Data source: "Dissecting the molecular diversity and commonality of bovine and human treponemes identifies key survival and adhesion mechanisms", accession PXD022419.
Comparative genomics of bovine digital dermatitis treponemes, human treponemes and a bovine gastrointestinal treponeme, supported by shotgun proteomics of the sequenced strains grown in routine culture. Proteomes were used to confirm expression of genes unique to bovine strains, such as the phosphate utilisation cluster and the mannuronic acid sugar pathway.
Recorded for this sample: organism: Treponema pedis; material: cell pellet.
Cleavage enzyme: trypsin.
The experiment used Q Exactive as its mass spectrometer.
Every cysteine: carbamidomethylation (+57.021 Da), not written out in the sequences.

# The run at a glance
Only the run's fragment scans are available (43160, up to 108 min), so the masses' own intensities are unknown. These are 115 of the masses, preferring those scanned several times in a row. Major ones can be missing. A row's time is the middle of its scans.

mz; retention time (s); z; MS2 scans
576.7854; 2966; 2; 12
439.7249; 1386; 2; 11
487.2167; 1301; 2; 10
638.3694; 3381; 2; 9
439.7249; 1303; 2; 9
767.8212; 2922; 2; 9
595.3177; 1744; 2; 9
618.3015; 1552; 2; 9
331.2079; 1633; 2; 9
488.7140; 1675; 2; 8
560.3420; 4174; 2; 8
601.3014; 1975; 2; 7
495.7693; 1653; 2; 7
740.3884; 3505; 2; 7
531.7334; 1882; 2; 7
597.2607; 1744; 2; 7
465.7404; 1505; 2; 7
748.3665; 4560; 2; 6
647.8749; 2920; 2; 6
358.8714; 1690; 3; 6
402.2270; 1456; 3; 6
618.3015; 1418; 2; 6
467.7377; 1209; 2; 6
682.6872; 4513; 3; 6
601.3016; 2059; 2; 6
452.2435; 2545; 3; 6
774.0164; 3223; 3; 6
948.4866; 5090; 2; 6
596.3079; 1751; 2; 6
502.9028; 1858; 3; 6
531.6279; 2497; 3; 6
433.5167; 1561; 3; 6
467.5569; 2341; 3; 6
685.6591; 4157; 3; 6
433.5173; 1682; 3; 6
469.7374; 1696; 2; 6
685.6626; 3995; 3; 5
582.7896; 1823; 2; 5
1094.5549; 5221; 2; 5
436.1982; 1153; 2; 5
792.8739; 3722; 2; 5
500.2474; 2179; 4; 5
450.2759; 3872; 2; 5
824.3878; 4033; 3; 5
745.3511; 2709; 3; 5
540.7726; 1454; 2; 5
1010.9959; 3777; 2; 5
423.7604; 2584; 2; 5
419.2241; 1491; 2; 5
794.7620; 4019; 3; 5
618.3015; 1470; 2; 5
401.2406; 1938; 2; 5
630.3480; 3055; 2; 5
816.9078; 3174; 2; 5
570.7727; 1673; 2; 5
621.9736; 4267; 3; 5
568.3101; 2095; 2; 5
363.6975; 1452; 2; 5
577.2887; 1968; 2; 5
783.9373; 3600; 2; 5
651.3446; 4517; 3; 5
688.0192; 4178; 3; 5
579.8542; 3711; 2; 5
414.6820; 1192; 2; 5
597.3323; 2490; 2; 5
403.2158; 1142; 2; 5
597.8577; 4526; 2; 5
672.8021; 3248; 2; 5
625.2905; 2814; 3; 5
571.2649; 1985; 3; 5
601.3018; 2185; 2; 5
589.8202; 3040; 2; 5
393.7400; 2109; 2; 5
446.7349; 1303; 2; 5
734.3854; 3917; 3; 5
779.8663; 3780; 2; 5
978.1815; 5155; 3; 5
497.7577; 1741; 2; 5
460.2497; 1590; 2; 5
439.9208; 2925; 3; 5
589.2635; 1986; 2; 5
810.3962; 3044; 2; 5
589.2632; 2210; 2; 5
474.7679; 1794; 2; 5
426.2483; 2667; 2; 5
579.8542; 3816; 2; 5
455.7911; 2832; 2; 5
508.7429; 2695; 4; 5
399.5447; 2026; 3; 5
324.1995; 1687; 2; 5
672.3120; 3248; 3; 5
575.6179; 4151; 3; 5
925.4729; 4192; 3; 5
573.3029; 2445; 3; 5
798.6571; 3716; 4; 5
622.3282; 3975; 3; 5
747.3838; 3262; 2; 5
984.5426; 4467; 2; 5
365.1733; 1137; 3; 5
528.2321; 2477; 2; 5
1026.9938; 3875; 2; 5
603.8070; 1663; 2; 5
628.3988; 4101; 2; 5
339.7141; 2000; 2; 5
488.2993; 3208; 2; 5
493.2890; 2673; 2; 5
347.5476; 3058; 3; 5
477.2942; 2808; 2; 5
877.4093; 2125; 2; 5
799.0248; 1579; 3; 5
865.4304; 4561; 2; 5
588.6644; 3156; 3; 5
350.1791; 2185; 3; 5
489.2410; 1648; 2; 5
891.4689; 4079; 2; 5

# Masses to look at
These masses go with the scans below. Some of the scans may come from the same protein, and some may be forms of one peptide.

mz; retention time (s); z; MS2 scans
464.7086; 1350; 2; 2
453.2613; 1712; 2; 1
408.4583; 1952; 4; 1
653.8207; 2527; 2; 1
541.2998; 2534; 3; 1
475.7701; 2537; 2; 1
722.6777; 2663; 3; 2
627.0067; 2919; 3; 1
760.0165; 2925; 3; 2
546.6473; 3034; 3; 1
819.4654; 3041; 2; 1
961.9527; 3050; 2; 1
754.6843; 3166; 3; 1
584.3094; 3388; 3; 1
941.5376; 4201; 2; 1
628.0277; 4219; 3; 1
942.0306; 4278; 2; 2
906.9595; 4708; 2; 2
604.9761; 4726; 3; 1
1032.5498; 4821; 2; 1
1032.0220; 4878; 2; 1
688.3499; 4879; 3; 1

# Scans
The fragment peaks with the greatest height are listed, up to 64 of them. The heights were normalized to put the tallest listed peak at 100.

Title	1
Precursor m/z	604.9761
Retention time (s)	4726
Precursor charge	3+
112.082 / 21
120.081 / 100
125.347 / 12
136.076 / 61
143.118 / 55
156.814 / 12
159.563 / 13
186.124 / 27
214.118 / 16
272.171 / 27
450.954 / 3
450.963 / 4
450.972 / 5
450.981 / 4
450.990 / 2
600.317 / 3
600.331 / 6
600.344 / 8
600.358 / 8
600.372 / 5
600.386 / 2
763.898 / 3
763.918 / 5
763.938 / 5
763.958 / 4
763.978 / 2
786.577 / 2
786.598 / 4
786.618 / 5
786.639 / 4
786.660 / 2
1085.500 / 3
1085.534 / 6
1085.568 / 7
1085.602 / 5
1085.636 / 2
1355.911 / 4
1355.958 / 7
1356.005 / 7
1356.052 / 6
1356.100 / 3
Potential peptides:
1. NVFNWFYEISQIPR 0.60
2. other 0.40
Protein: Cytosol non-specific dipeptidase (TPE_1481, S6A3Z7, Treponema pedis), if the peptide is right
Marked peaks: immonium F at 120.08 | immonium Y at 136.08 | a2 at 186.12 | y2 at 272.17 | b2 at 214.12 | y5 at 600.34

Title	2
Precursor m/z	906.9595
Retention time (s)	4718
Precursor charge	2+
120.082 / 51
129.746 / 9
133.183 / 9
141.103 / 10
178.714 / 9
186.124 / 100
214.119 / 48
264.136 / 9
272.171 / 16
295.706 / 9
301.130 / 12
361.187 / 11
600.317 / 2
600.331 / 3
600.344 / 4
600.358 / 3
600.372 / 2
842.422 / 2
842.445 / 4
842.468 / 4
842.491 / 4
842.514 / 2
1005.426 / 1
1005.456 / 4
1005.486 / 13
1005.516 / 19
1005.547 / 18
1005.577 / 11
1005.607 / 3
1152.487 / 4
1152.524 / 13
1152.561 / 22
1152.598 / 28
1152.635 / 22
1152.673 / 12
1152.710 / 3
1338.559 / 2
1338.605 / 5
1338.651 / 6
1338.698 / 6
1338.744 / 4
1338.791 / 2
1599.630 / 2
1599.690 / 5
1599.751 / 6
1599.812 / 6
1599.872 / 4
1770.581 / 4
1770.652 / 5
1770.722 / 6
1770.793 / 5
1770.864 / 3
Potential peptides:
1. NVFNWFYEISQIPR 0.99
Protein: Cytosol non-specific dipeptidase (TPE_1481, S6A3Z7, Treponema pedis)
Marked peaks: a2 at 186.12 | immonium F at 120.08 | b2 at 214.12 | y9 at 1152.60 | y8 at 1005.55 | y2 at 272.17 | internal-NW at 301.13 | b3 at 361.19 | y10 at 1338.70 | y12 at 1599.81 | y7 at 842.47 | y5 at 600.34

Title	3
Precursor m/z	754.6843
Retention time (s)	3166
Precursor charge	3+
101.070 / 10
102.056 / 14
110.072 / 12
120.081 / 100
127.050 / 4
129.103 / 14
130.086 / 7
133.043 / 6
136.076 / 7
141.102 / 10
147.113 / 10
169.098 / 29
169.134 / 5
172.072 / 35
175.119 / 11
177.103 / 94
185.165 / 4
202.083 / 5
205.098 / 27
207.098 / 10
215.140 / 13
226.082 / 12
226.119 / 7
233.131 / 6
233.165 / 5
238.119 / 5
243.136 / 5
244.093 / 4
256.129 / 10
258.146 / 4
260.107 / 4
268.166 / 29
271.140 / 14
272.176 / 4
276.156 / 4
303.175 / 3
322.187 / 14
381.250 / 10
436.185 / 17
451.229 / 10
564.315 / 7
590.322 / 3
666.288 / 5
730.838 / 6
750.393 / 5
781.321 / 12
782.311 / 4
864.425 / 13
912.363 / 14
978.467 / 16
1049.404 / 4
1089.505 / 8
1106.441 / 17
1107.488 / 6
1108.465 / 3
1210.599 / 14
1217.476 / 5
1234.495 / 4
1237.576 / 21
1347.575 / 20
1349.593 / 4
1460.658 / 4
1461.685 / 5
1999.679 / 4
Potential peptides:
1. GFENSPAVILQGHMDMVCEK 0.99
Protein: Cytosol non-specific dipeptidase (TPE_1481, S6A3Z7, Treponema pedis)
Marked peaks: immonium F at 120.08 | a2 at 177.10 | internal-PAV at 268.17 | internal-PA at 169.10 | b2 at 205.10 | y11 at 1347.58 | y9 at 1106.44 | y3 at 436.19 | y7 at 912.36 | y1-H2O at 129.10 | immonium E at 102.06 | y15^2 at 864.43 | y6 at 781.32 | immonium H at 110.07 | internal-EN-H2O at 226.08 | internal-PAVI at 381.25 | y1 at 147.11 | immonium Q at 101.07 | internal-PA-CO at 141.10 | internal-SPA at 256.13 | y1-NH3 at 130.09 | y12^2 at 730.84 | immonium C(cam) at 133.04 | internal-SPA-H2O at 238.12 | internal-NS at 202.08 | y10-NH3 at 1217.48 | y5 at 666.29 | y12 at 1460.66 | y2-H2O at 258.15 | internal-EN at 244.09 | y8 at 1049.40 | y2 at 276.16 | internal-VC at 260.11 | y10 at 1234.50
Likely co-fragmented peptide: GNVMQNNWIEFR (2+), giving b2 at 172.07 | y1 at 175.12 | b3 at 271.14 | y2 at 322.19 | y3 at 451.23 | y4 at 564.32 | y5 at 750.39 | y9 at 1237.58

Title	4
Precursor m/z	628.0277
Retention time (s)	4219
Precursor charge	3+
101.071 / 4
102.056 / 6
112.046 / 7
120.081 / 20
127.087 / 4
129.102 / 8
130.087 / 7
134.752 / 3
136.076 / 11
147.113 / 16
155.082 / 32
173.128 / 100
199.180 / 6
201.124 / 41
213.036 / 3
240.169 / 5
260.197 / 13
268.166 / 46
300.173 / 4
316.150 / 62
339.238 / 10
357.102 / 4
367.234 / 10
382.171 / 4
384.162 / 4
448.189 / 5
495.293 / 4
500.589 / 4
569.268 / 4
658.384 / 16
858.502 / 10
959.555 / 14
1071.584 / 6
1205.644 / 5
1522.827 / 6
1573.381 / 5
Potential peptides:
1. SLDIPGLVQTSLNNGILK 0.90
Protein: Cytosol non-specific dipeptidase (TPE_1481, S6A3Z7, Treponema pedis)
Marked peaks: a2 at 173.13 | b3 at 316.15 | internal-IPG at 268.17 | b2 at 201.12 | internal-PG at 155.08 | y1 at 147.11 | y6 at 658.38 | y9 at 959.56 | y2 at 260.20 | internal-PGLV at 367.23 | y8 at 858.50 | y1-H2O at 129.10 | y1-NH3 at 130.09 | internal-PG-CO at 127.09 | internal-PGLVQ at 495.29 | immonium Q at 101.07

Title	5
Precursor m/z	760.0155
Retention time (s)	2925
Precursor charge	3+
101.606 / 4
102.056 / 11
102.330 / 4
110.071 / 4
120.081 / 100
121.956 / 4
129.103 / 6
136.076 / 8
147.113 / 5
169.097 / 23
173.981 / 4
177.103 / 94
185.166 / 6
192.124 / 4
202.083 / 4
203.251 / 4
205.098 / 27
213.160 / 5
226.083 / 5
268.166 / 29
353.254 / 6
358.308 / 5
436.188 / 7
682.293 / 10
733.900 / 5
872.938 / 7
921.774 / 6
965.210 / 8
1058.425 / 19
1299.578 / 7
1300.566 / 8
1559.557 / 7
Potential peptides:
1. GFENSPAVILQGHM[Oxidation]DMVCEK 0.35
2. GFENSPAVILQGHMDM[Oxidation]VCEK 0.25
3. other 0.40
Protein: Cytosol non-specific dipeptidase (TPE_1481, S6A3Z7, Treponema pedis), if the peptide is right
Marked peaks, assuming the first: immonium F at 120.08 | a2 at 177.10 | internal-PAV at 268.17 | b2 at 205.10 | internal-PA at 169.10 | immonium E at 102.06 | y11^2 at 682.29 | y11-CH4SO at 1299.58 | y3 at 436.19 | internal-VI-CO at 185.17 | y1-H2O at 129.10 | internal-VI at 213.16 | y1 at 147.11 | immonium H at 110.07 | internal-NS at 202.08

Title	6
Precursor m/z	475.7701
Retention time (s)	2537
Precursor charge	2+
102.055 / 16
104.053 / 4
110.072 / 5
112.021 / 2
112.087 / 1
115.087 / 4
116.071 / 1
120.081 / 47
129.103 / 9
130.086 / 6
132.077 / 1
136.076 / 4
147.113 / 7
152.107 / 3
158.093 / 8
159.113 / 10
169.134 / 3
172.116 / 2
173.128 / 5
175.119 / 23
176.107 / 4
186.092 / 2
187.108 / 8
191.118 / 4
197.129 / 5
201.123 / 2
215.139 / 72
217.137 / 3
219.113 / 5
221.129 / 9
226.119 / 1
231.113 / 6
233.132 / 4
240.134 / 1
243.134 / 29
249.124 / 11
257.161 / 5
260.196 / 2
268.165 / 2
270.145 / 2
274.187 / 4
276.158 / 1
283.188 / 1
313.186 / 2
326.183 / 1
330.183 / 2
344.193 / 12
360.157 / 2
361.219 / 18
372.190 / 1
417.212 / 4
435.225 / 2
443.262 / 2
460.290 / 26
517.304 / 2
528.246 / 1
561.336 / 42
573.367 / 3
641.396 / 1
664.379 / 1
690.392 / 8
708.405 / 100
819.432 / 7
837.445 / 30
Potential peptides:
1. LEFTVSVR 0.99
Protein: Cytosol non-specific dipeptidase (TPE_1481, S6A3Z7, Treponema pedis)
Marked peaks: y6 at 708.41 | a2 at 215.14 | immonium F at 120.08 | y5 at 561.34 | y7 at 837.45 | b2 at 243.13 | y4 at 460.29 | y1 at 175.12 | y3 at 361.22 | immonium E at 102.06 | y3-NH3 at 344.19 | internal-FT at 249.12 | internal-VS-CO at 159.11 | internal-FT-CO at 221.13 | y6-H2O at 690.39 | internal-VS at 187.11 | y1-NH3 at 158.09 | y7-H2O at 819.43 | internal-FT-H2O at 231.11 | y2-NH3 at 257.16 | internal-TV-CO at 173.13 | y2 at 274.19 | y4-NH3 at 443.26 | internal-TV at 201.12 | internal-FTVS at 435.23 | b3-H2O at 372.19 | immonium R-NH3 at 112.09

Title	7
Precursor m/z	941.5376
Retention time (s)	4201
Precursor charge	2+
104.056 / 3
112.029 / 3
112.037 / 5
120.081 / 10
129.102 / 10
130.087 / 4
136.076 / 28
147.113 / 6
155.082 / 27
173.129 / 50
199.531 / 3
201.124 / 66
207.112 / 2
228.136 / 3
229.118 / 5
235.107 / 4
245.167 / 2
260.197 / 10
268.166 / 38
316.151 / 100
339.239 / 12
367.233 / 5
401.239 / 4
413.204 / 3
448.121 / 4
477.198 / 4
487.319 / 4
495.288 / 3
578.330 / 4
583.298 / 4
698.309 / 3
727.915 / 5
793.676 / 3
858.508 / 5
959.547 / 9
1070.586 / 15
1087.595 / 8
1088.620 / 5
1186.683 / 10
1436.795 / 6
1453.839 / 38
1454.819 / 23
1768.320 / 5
Same neutral mass as scan 4, in a different charge state and at about the same time. The peaks in common include that scan's b2, b3, y1, y2, y8 and y9.
Potential peptides:
1. SLDIPGLVQTSLNNGILK 0.99
Protein: Cytosol non-specific dipeptidase (TPE_1481, S6A3Z7, Treponema pedis)
Marked peaks: b3 at 316.15 | b2 at 201.12 | a2 at 173.13 | y14 at 1453.84 | internal-IPG at 268.17 | internal-PG at 155.08 | y10-NH3 at 1070.59 | y11 at 1186.68 | y2 at 260.20 | y1-H2O at 129.10 | y9 at 959.55 | y1 at 147.11 | internal-PGLV at 367.23 | y8 at 858.51 | internal-LD at 229.12 | y1-NH3 at 130.09 | internal-VQ at 228.14

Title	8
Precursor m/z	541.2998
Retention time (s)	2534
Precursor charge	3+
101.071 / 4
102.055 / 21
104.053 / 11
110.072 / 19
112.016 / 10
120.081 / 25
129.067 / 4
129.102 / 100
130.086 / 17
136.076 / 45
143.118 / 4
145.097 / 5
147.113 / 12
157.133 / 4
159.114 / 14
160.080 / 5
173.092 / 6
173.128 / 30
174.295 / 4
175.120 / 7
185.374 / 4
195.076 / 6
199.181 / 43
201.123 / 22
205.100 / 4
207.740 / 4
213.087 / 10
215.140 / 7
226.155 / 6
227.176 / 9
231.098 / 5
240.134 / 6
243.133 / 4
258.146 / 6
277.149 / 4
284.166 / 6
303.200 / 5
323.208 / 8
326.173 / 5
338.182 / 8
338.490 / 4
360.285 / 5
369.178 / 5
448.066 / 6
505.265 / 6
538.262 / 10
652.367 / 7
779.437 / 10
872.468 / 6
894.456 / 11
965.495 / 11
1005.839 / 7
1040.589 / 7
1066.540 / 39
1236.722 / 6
Potential peptides:
1. IIETVTADLKAEYR 0.99
Protein: Cytosol non-specific dipeptidase (TPE_1481, S6A3Z7, Treponema pedis)
Marked peaks: immonium Y at 136.08 | a2 at 199.18 | y9 at 1066.54 | immonium E at 102.06 | y7 at 894.46 | y8 at 965.50 | y6 at 779.44 | y4 at 538.26 | b2 at 227.18 | y2 at 338.18 | y1 at 175.12

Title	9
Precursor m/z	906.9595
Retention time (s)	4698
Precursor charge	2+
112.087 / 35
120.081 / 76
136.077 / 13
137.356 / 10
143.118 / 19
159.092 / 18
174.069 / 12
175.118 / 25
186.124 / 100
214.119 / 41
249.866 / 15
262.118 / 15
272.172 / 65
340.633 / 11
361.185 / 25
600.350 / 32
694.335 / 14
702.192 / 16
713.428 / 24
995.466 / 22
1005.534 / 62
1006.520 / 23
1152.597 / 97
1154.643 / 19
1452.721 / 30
Same precursor as scan 2 and at about the same time. Recurring here: that scan's b2, b3, y2, y5, y8 and y9.
Potential peptides:
1. NVFNWFYEISQIPR 0.99
Protein: Cytosol non-specific dipeptidase (TPE_1481, S6A3Z7, Treponema pedis)
Marked peaks: a2 at 186.12 | y9 at 1152.60 | immonium F at 120.08 | y2 at 272.17 | y8 at 1005.53 | b2 at 214.12 | immonium R-NH3 at 112.09 | y5 at 600.35 | y11 at 1452.72 | y1 at 175.12 | b3 at 361.19 | y6 at 713.43 | immonium W at 159.09 | internal-FN at 262.12 | immonium Y at 136.08

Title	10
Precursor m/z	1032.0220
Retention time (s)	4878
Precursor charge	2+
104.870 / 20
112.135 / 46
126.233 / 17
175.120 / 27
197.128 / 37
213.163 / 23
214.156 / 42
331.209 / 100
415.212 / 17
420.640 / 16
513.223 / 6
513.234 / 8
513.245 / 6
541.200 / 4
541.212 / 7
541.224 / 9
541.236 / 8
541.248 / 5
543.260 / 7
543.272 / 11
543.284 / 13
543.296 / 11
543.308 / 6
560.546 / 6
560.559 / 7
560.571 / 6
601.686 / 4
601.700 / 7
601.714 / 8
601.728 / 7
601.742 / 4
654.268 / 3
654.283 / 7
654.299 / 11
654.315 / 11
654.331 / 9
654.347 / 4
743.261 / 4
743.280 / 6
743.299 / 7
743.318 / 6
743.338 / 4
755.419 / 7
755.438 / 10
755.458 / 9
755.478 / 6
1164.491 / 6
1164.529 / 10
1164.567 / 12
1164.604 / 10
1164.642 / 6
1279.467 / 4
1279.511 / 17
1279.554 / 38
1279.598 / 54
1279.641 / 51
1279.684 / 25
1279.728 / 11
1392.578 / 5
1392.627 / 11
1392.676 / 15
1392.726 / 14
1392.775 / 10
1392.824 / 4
Potential peptides:
1. QLSDNLIDFMMIVPDGVR 0.90
Protein: Cytosol non-specific dipeptidase (TPE_1481, S6A3Z7, Treponema pedis)
Marked peaks: y3 at 331.21 | y11 at 1279.60 | a2 at 214.16 | y1 at 175.12 | y12 at 1392.73 | y5 at 543.28 | b6-NH3 at 654.32 | y10 at 1164.60 | y7 at 755.44 | b5-NH3 at 541.22

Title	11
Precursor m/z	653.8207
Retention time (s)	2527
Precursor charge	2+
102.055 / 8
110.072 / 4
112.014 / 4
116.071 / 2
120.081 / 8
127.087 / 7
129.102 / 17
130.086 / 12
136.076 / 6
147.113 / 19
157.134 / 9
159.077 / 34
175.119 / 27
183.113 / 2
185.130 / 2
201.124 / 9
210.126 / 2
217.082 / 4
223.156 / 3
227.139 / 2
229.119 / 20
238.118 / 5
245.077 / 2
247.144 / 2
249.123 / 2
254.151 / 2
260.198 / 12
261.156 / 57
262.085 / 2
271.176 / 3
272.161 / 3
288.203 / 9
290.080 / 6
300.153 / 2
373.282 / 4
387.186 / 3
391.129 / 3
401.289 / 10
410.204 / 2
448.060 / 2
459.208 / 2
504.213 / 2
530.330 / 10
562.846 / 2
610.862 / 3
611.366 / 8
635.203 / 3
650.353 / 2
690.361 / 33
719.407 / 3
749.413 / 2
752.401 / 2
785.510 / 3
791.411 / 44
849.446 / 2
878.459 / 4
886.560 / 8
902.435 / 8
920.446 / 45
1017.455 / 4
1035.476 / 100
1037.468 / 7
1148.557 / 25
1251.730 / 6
Potential peptides:
1. SALDETCEIIR 0.99
Protein: Cytosol non-specific dipeptidase (TPE_1481, S6A3Z7, Treponema pedis)
Marked peaks: y8 at 1035.48 | y7 at 920.45 | y6 at 791.41 | b2 at 159.08 | y5 at 690.36 | y1 at 175.12 | y9 at 1148.56 | internal-LD at 229.12 | y3 at 401.29 | y4 at 530.33 | y2 at 288.20 | internal-AL-CO at 157.13 | internal-LD-CO at 201.12 | immonium E at 102.06 | y7-H2O at 902.44 | internal-CE at 290.08 | internal-DE-CO at 217.08 | b4 at 387.19 | internal-ETC at 391.13 | b3 at 272.16 | y2-NH3 at 271.18 | internal-ALD at 300.15 | internal-TC at 262.09 | internal-DE at 245.08 | internal-AL at 185.13 | b3-H2O at 254.15 | internal-TCEI at 504.21 | internal-LDET at 459.21

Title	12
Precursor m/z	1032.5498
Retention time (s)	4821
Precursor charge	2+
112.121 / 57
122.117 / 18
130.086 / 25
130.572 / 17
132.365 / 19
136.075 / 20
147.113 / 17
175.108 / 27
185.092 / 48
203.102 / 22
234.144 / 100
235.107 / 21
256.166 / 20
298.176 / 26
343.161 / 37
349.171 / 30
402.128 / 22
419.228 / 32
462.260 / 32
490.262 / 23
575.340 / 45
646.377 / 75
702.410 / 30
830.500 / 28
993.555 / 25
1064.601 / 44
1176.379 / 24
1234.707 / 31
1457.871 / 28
Potential peptides:
1. TTLGGDDGIAVAYALAILDSK 0.99
Protein: Cytosol non-specific dipeptidase (TPE_1481, S6A3Z7, Treponema pedis)
Marked peaks: y2 at 234.14 | y6 at 646.38 | b2-H2O at 185.09 | y5 at 575.34 | y10 at 1064.60 | internal-LGGD at 343.16 | y4 at 462.26 | internal-AYAL at 419.23 | y12 at 1234.71 | y3 at 349.17 | y8 at 830.50 | a2 at 175.11 | b3-H2O at 298.18 | y1-NH3 at 130.09 | y9 at 993.56 | b2 at 203.10 | internal-AY at 235.11 | immonium Y at 136.08 | internal-ALA at 256.17 | y1 at 147.11

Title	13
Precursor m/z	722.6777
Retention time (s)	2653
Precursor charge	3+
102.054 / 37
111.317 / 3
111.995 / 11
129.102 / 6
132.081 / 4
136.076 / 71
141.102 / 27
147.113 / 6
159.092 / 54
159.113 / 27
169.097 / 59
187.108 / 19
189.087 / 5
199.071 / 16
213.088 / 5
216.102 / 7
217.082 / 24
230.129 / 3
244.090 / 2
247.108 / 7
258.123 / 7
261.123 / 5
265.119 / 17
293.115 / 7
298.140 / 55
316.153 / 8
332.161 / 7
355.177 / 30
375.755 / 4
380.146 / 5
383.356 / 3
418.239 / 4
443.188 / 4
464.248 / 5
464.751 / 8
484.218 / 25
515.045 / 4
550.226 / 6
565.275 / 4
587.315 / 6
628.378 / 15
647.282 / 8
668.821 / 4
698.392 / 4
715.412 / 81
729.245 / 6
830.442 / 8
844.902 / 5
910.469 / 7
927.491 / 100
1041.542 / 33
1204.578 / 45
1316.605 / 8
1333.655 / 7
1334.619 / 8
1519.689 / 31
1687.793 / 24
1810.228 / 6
Potential peptides:
1. VSEYPAWEYNPDSPIRDK 0.99
Protein: Cytosol non-specific dipeptidase (TPE_1481, S6A3Z7, Treponema pedis)
Marked peaks: y8 at 927.49 | y6 at 715.41 | immonium Y at 136.08 | b2-H2O at 169.10 | b3-H2O at 298.14 | immonium W at 159.09 | y10 at 1204.58 | immonium E at 102.05 | y9 at 1041.54 | y12 at 1519.69 | internal-PAW at 355.18 | a2 at 159.11 | internal-PAWE at 484.22 | internal-SE at 217.08 | y14 at 1687.79 | b2 at 187.11 | internal-EY-CO at 265.12 | internal-SE-H2O at 199.07 | y5 at 628.38 | internal-PAWEY at 647.28 | b3 at 316.15 | y11-NH3 at 1316.61 | y7 at 830.44 | y11 at 1333.66 | internal-EY at 293.12 | internal-YPA at 332.16 | y8-NH3 at 910.47 | internal-AW at 258.12 | y1 at 147.11 | y1-H2O at 129.10 | internal-SE-CO at 189.09 | internal-YP at 261.12 | internal-SEY at 380.15 | y8^2 at 464.25 | internal-PD at 213.09 | y6-NH3 at 698.39 | y3 at 418.24 | internal-AW-CO at 230.13

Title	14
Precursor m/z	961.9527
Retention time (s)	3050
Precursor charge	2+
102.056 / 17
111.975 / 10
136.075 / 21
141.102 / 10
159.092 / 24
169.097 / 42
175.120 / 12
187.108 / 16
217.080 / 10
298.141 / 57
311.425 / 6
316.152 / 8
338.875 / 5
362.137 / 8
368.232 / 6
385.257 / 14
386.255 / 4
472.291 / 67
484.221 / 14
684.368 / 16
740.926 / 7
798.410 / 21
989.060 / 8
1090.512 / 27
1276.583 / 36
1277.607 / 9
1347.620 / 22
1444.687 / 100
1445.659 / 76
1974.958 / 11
Against scan 13, this peptide measures about 243.12 Da lighter. Recurring here: scan 13's b2 and b3. Moved by the same mass: scan 13's y3 to 175.12 (y1 here), y5 to 385.26 (y3 here), y6 to 472.29 (y4 here), y8 to 684.37 (y6 here), y9 to 798.41 (y7 here).
Potential peptides:
1. VSEYPAWEYNPDSPIR 0.99
Protein: Cytosol non-specific dipeptidase (TPE_1481, S6A3Z7, Treponema pedis)
Marked peaks: y12 at 1444.69 | y4 at 472.29 | b3-H2O at 298.14 | b2-H2O at 169.10 | y10 at 1276.58 | y9 at 1090.51 | immonium W at 159.09 | y11 at 1347.62 | immonium Y at 136.08 | y7 at 798.41 | immonium E at 102.06 | b2 at 187.11 | y6 at 684.37 | y3 at 385.26 | internal-PAWE at 484.22 | y1 at 175.12 | internal-SE at 217.08 | b3 at 316.15 | y3-NH3 at 368.23

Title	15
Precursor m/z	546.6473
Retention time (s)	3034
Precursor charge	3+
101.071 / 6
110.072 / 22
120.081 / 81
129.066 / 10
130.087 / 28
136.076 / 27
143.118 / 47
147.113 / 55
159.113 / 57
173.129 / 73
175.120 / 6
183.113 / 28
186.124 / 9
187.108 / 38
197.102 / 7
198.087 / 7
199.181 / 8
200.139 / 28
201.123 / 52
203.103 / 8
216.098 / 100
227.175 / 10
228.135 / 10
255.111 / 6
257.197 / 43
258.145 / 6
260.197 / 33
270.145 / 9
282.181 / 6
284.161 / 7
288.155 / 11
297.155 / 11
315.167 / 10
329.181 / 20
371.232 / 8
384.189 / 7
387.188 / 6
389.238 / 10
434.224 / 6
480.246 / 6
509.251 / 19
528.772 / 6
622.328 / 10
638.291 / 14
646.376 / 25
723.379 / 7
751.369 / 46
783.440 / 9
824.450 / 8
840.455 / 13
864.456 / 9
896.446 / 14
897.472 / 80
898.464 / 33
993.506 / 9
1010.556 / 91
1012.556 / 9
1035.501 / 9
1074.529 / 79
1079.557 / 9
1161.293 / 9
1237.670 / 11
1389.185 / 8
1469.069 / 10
Potential peptides:
1. ISVTNLLGGHSGIEIK 0.99
Protein: Cytosol non-specific dipeptidase (TPE_1481, S6A3Z7, Treponema pedis)
Marked peaks: y10 at 1010.56 | y9 at 897.47 | a2 at 173.13 | y1 at 147.11 | b2 at 201.12 | y2 at 260.20 | y1-NH3 at 130.09 | b2-H2O at 183.11 | y6 at 646.38 | immonium H at 110.07 | internal-TNL at 329.18 | y8 at 840.46 | internal-SVT at 288.16 | internal-VTN-H2O at 297.16 | y12 at 1237.67 | internal-LGG at 228.14 | y3 at 389.24 | internal-VTN at 315.17 | y7 at 783.44 | internal-SVT-H2O at 270.15 | y3-H2O at 371.23 | internal-SGIE at 387.19 | b3-H2O at 282.18 | internal-SGI at 258.15

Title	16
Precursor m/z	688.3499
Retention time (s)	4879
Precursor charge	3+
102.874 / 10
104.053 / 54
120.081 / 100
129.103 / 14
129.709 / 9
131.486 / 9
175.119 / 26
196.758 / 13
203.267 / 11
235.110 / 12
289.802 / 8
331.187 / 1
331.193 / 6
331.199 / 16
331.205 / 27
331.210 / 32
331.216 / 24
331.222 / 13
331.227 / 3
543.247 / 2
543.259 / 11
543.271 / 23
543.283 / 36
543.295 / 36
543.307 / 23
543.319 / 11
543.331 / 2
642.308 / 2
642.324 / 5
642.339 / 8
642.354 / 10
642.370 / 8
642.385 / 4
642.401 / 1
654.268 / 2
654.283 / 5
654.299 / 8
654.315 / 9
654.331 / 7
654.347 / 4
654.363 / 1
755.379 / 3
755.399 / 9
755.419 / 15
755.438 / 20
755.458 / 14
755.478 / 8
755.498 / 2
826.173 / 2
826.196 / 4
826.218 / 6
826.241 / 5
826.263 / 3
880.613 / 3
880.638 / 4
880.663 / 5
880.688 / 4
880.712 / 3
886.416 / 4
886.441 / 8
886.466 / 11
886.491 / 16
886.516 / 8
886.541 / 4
Same neutral mass as scan 10, in a different charge state and at about the same time. Recurring here: scan 10's y1, y3, y5 and y7.
Potential peptides:
1. QLSDNLIDFMMIVPDGVR 0.90
Protein: Cytosol non-specific dipeptidase (TPE_1481, S6A3Z7, Treponema pedis)
Marked peaks: immonium F at 120.08 | immonium M at 104.05 | y5 at 543.28 | y3 at 331.21 | y1 at 175.12 | y7 at 755.44 | y8 at 886.49 | y6 at 642.35 | b6-NH3 at 654.32

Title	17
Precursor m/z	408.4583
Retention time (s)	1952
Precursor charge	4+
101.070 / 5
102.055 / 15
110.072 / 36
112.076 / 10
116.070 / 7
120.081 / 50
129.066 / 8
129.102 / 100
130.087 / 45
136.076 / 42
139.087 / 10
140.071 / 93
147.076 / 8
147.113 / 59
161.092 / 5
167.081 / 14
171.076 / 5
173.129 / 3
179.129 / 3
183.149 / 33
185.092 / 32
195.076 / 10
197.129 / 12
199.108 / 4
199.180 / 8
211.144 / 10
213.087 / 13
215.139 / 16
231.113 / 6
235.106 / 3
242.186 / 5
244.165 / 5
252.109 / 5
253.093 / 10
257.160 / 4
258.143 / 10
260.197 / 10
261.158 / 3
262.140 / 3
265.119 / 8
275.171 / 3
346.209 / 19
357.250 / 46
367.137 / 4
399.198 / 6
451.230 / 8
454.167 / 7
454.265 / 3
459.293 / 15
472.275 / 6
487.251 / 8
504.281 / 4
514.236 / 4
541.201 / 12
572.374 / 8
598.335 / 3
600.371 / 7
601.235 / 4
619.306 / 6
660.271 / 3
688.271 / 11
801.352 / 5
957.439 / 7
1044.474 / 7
Potential peptides:
1. ETSSNHDFLKDPIK 0.90
Protein: Cytosol non-specific dipeptidase (TPE_1481, S6A3Z7, Treponema pedis)
Marked peaks: y1-H2O at 129.10 | y1 at 147.11 | immonium F at 120.08 | y3 at 357.25 | y1-NH3 at 130.09 | immonium H at 110.07 | a1 at 102.06 | b2-H2O at 213.09 | y2 at 260.20 | y5 at 600.37 | internal-SNHD at 454.17 | y4 at 472.28 | y2-H2O at 242.19 | internal-NHD at 367.14 | internal-DFLK at 504.28 | y4-H2O at 454.27 | y3^2 at 179.13

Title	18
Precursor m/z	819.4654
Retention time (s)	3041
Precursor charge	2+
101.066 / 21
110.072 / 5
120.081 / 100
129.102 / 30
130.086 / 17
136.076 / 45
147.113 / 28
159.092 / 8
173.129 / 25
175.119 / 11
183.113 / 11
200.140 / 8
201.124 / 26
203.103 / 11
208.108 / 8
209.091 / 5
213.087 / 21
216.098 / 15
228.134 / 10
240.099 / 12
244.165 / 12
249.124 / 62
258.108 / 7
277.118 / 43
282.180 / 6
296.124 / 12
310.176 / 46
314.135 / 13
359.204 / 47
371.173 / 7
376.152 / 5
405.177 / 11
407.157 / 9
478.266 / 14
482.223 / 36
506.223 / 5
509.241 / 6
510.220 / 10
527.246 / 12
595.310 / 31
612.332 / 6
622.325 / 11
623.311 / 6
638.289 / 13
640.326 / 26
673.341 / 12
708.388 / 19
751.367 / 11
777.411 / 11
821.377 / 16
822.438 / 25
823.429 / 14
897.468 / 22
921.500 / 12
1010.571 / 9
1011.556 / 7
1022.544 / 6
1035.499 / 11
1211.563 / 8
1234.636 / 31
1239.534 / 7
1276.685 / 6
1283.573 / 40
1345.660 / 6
The same neutral mass as scan 15, in a different charge state and at about the same time. Shared peaks include that scan's b2, y1, y9 and y10.
Potential peptides:
1. ISVTNLLGGHSGIEIK 0.90
Protein: Cytosol non-specific dipeptidase (TPE_1481, S6A3Z7, Treponema pedis)
Marked peaks: y1-H2O at 129.10 | y1 at 147.11 | b2 at 201.12 | a2 at 173.13 | y8-H2O at 822.44 | y9 at 897.47 | y1-NH3 at 130.09 | y8-NH3 at 823.43 | b2-H2O at 183.11 | y10 at 1010.57 | b3-H2O at 282.18 | immonium H at 110.07

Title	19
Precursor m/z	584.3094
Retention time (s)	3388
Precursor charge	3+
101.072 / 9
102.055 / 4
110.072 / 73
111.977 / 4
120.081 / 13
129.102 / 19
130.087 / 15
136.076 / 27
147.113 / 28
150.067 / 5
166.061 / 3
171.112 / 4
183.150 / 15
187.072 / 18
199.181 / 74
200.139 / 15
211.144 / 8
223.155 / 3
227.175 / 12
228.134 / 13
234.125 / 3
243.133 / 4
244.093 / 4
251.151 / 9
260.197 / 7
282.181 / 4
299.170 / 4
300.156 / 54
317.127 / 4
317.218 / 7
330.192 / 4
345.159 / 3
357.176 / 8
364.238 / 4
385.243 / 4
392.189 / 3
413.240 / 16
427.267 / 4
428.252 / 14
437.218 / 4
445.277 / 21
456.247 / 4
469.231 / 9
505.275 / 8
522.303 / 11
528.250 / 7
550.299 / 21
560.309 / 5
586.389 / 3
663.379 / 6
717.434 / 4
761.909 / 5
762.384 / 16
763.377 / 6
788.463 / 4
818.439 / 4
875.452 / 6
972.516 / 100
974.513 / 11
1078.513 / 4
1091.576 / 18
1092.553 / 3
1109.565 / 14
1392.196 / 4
Potential peptides:
1. NLEVYQDTAMNVIIK 0.99
Protein: Cytosol non-specific dipeptidase (TPE_1481, S6A3Z7, Treponema pedis)
Marked peaks: y1 at 147.11 | immonium Y at 136.08 | y1-H2O at 129.10 | y13^2 at 762.38 | a2 at 200.14 | y1-NH3 at 130.09 | a4 at 428.25 | b2 at 228.13 | immonium Q at 101.07 | b3 at 357.18 | y2 at 260.20 | y6 at 717.43 | b4 at 456.25 | immonium E at 102.06 | y7 at 788.46 | y5 at 586.39
Likely co-fragmented peptide: ILGELIHPIAMDQGLK (3+), giving b2 at 227.18 | y3 at 317.22 | b4 at 413.24 | y4 at 445.28 | y9 at 972.52

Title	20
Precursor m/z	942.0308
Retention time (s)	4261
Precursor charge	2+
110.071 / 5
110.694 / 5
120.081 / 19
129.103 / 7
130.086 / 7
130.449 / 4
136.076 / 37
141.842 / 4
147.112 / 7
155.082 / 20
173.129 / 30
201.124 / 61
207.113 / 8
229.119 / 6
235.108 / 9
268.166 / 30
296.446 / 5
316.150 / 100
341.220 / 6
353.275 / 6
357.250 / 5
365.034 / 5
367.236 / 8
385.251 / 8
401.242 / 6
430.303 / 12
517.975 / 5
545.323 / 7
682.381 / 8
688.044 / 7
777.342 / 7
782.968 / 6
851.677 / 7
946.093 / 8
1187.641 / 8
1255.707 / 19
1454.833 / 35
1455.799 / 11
Compared with scan 4, the neutral mass is about 0.99 Da heavier. Recurring here: that scan's b2, b3 and y1.
Potential peptides:
1. SLDIPGLVQTSLNN[Deamidated]GILK 0.85
2. other 0.15
Protein: Cytosol non-specific dipeptidase (TPE_1481, S6A3Z7, Treponema pedis)
Marked peaks: b3 at 316.15 | b2 at 201.12 | y14 at 1454.83 | internal-IPG at 268.17 | a2 at 173.13 | internal-PG at 155.08 | y4 at 430.30 | internal-PGLV at 367.24 | y11 at 1187.64 | y5 at 545.32 | y1-H2O at 129.10 | y1-NH3 at 130.09 | y1 at 147.11 | internal-LD at 229.12 | internal-LVQ at 341.22

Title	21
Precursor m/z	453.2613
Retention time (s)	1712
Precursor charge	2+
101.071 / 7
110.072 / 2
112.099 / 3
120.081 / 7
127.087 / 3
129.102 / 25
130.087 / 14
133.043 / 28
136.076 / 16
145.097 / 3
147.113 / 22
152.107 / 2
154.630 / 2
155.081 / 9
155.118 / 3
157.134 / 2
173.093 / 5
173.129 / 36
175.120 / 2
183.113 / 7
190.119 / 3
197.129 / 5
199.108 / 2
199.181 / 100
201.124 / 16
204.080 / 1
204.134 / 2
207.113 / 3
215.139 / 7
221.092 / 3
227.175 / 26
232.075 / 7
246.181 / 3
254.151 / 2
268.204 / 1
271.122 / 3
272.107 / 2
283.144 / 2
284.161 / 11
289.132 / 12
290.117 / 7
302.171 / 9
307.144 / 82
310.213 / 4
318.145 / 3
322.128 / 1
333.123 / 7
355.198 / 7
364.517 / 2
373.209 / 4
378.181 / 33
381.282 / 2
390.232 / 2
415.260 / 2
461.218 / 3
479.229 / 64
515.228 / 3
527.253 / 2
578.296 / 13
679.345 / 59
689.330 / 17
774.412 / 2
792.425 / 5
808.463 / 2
Potential peptides:
1. LLTVTACK 0.99
Protein: Cytosol non-specific dipeptidase (TPE_1481, S6A3Z7, Treponema pedis)
Marked peaks: a2 at 199.18 | y2 at 307.14 | y4 at 479.23 | y6 at 679.35 | internal-TV-CO at 173.13 | y3 at 378.18 | immonium C(cam) at 133.04 | b2 at 227.18 | y1-H2O at 129.10 | y1 at 147.11 | internal-TV at 201.12 | y1-NH3 at 130.09 | y5 at 578.30 | y2-H2O at 289.13 | internal-TVT-H2O at 284.16 | internal-TA-H2O at 155.08 | internal-TVT at 302.17 | y2-NH3 at 290.12 | internal-AC at 232.08 | internal-TAC at 333.12 | internal-LT at 215.14 | internal-TV-H2O at 183.11 | internal-LT-H2O at 197.13 | internal-TA at 173.09 | y7 at 792.43 | internal-TVTA at 373.21 | b3-H2O at 310.21 | internal-TA-CO at 145.10 | y4-H2O at 461.22 | y7-H2O at 774.41 | internal-AC-CO at 204.08

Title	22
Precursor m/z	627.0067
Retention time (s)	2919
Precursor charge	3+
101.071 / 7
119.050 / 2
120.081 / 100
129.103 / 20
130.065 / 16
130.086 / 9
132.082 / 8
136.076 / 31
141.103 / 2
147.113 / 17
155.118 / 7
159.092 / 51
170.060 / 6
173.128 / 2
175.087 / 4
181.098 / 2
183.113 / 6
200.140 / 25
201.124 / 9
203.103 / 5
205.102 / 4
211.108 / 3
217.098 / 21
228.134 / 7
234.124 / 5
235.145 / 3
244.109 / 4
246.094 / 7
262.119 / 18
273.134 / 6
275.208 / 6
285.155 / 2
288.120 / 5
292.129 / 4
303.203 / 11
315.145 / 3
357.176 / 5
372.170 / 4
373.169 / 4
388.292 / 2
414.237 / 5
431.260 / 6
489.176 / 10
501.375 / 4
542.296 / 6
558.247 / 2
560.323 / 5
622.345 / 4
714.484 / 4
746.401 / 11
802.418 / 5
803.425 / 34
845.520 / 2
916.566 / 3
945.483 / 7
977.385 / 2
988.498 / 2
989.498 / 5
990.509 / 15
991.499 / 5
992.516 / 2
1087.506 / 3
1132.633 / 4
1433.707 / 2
Compared with scan 19, this peptide measures about 128.09 Da heavier. Recurring here: scan 19's b2, b3 and y1. Moved by the same mass: scan 19's y2 to 388.29 (y3 here), y5 to 714.48 (y6 here), y6 to 845.52 (y7 here), y7 to 916.57 (y8 here).
Potential peptides:
1. NLEVYQDTAMNVIIKK 0.99
Protein: Cytosol non-specific dipeptidase (TPE_1481, S6A3Z7, Treponema pedis)
Marked peaks: immonium Y at 136.08 | a2 at 200.14 | y1-H2O at 129.10 | y1 at 147.11 | y1-NH3 at 130.09 | b2 at 228.13 | immonium Q at 101.07 | y2 at 275.21 | b3 at 357.18 | internal-DTA at 288.12 | y10 at 1132.63 | y6 at 714.48 | y11-NH3^2 at 622.35 | y4 at 501.38 | b2-NH3 at 211.11 | y8 at 916.57 | y7 at 845.52 | y3 at 388.29

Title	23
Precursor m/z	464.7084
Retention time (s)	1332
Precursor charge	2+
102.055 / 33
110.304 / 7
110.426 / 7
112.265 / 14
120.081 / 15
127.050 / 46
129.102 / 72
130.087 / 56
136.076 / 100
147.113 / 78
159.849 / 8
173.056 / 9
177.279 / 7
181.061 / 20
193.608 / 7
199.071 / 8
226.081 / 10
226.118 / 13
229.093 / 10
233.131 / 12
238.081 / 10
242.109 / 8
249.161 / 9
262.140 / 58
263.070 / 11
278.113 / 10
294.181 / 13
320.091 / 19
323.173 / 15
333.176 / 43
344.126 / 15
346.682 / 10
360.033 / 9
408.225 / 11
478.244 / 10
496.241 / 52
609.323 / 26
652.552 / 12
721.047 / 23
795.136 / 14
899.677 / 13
Potential peptides:
1. GDM[Oxidation]LYADK 0.99
Protein: Cytosol non-specific dipeptidase (TPE_1481, S6A3Z7, Treponema pedis)
Marked peaks: immonium Y at 136.08 | y1 at 147.11 | y1-H2O at 129.10 | y2 at 262.14 | y1-NH3 at 130.09 | y4 at 496.24 | y3 at 333.18 | y5 at 609.32 | b3 at 320.09 | internal-DM[Oxidation] at 263.07 | b2 at 173.06

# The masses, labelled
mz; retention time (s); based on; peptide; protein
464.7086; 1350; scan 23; GDM[Oxidation]LYADK; Cytosol non-specific dipeptidase (S6A3Z7)
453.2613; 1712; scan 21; LLTVTACK; Cytosol non-specific dipeptidase (S6A3Z7)
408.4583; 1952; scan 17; ETSSNHDFLKDPIK; Cytosol non-specific dipeptidase (S6A3Z7)
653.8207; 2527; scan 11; SALDETCEIIR; Cytosol non-specific dipeptidase (S6A3Z7)
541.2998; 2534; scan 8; IIETVTADLKAEYR; Cytosol non-specific dipeptidase (S6A3Z7)
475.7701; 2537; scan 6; LEFTVSVR; Cytosol non-specific dipeptidase (S6A3Z7)
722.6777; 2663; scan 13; VSEYPAWEYNPDSPIRDK; Cytosol non-specific dipeptidase (S6A3Z7)
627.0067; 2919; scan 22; NLEVYQDTAMNVIIKK; Cytosol non-specific dipeptidase (S6A3Z7)
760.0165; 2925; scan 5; GFENSPAVILQGHM[Oxidation]DMVCEK (only a guess); Cytosol non-specific dipeptidase (S6A3Z7), if the peptide is right
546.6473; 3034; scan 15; ISVTNLLGGHSGIEIK; Cytosol non-specific dipeptidase (S6A3Z7)
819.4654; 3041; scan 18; ISVTNLLGGHSGIEIK; Cytosol non-specific dipeptidase (S6A3Z7)
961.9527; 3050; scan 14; VSEYPAWEYNPDSPIR; Cytosol non-specific dipeptidase (S6A3Z7)
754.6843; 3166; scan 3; GFENSPAVILQGHMDMVCEK; Cytosol non-specific dipeptidase (S6A3Z7)
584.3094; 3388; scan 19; NLEVYQDTAMNVIIK; Cytosol non-specific dipeptidase (S6A3Z7)
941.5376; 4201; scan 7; SLDIPGLVQTSLNNGILK; Cytosol non-specific dipeptidase (S6A3Z7)
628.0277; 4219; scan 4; SLDIPGLVQTSLNNGILK; Cytosol non-specific dipeptidase (S6A3Z7)
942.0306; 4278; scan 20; SLDIPGLVQTSLNN[Deamidated]GILK; Cytosol non-specific dipeptidase (S6A3Z7)
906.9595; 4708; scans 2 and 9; NVFNWFYEISQIPR; Cytosol non-specific dipeptidase (S6A3Z7)
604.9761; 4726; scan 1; NVFNWFYEISQIPR (uncertain); Cytosol non-specific dipeptidase (S6A3Z7), if the peptide is right
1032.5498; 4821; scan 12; TTLGGDDGIAVAYALAILDSK; Cytosol non-specific dipeptidase (S6A3Z7)
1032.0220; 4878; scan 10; QLSDNLIDFMMIVPDGVR; Cytosol non-specific dipeptidase (S6A3Z7)
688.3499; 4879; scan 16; QLSDNLIDFMMIVPDGVR; Cytosol non-specific dipeptidase (S6A3Z7)

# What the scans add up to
- Scans 2, 3, 4, 6, 7, 8, 9, 10, 11, 12, 13, 14, 15, 16, 17, 18, 19, 20, 21, 22 and 23: 16 peptides of Cytosol non-specific dipeptidase (TPE_1481, S6A3Z7, Treponema pedis). These scans cover residues 11-24, 44-59, 64-97, 102-130, 204-219, 275-288, 293-300, 312-329, 332-349, 355-362, 367-377 and 390-407 of its 481 residues. Scans 1 and 5 may belong here too.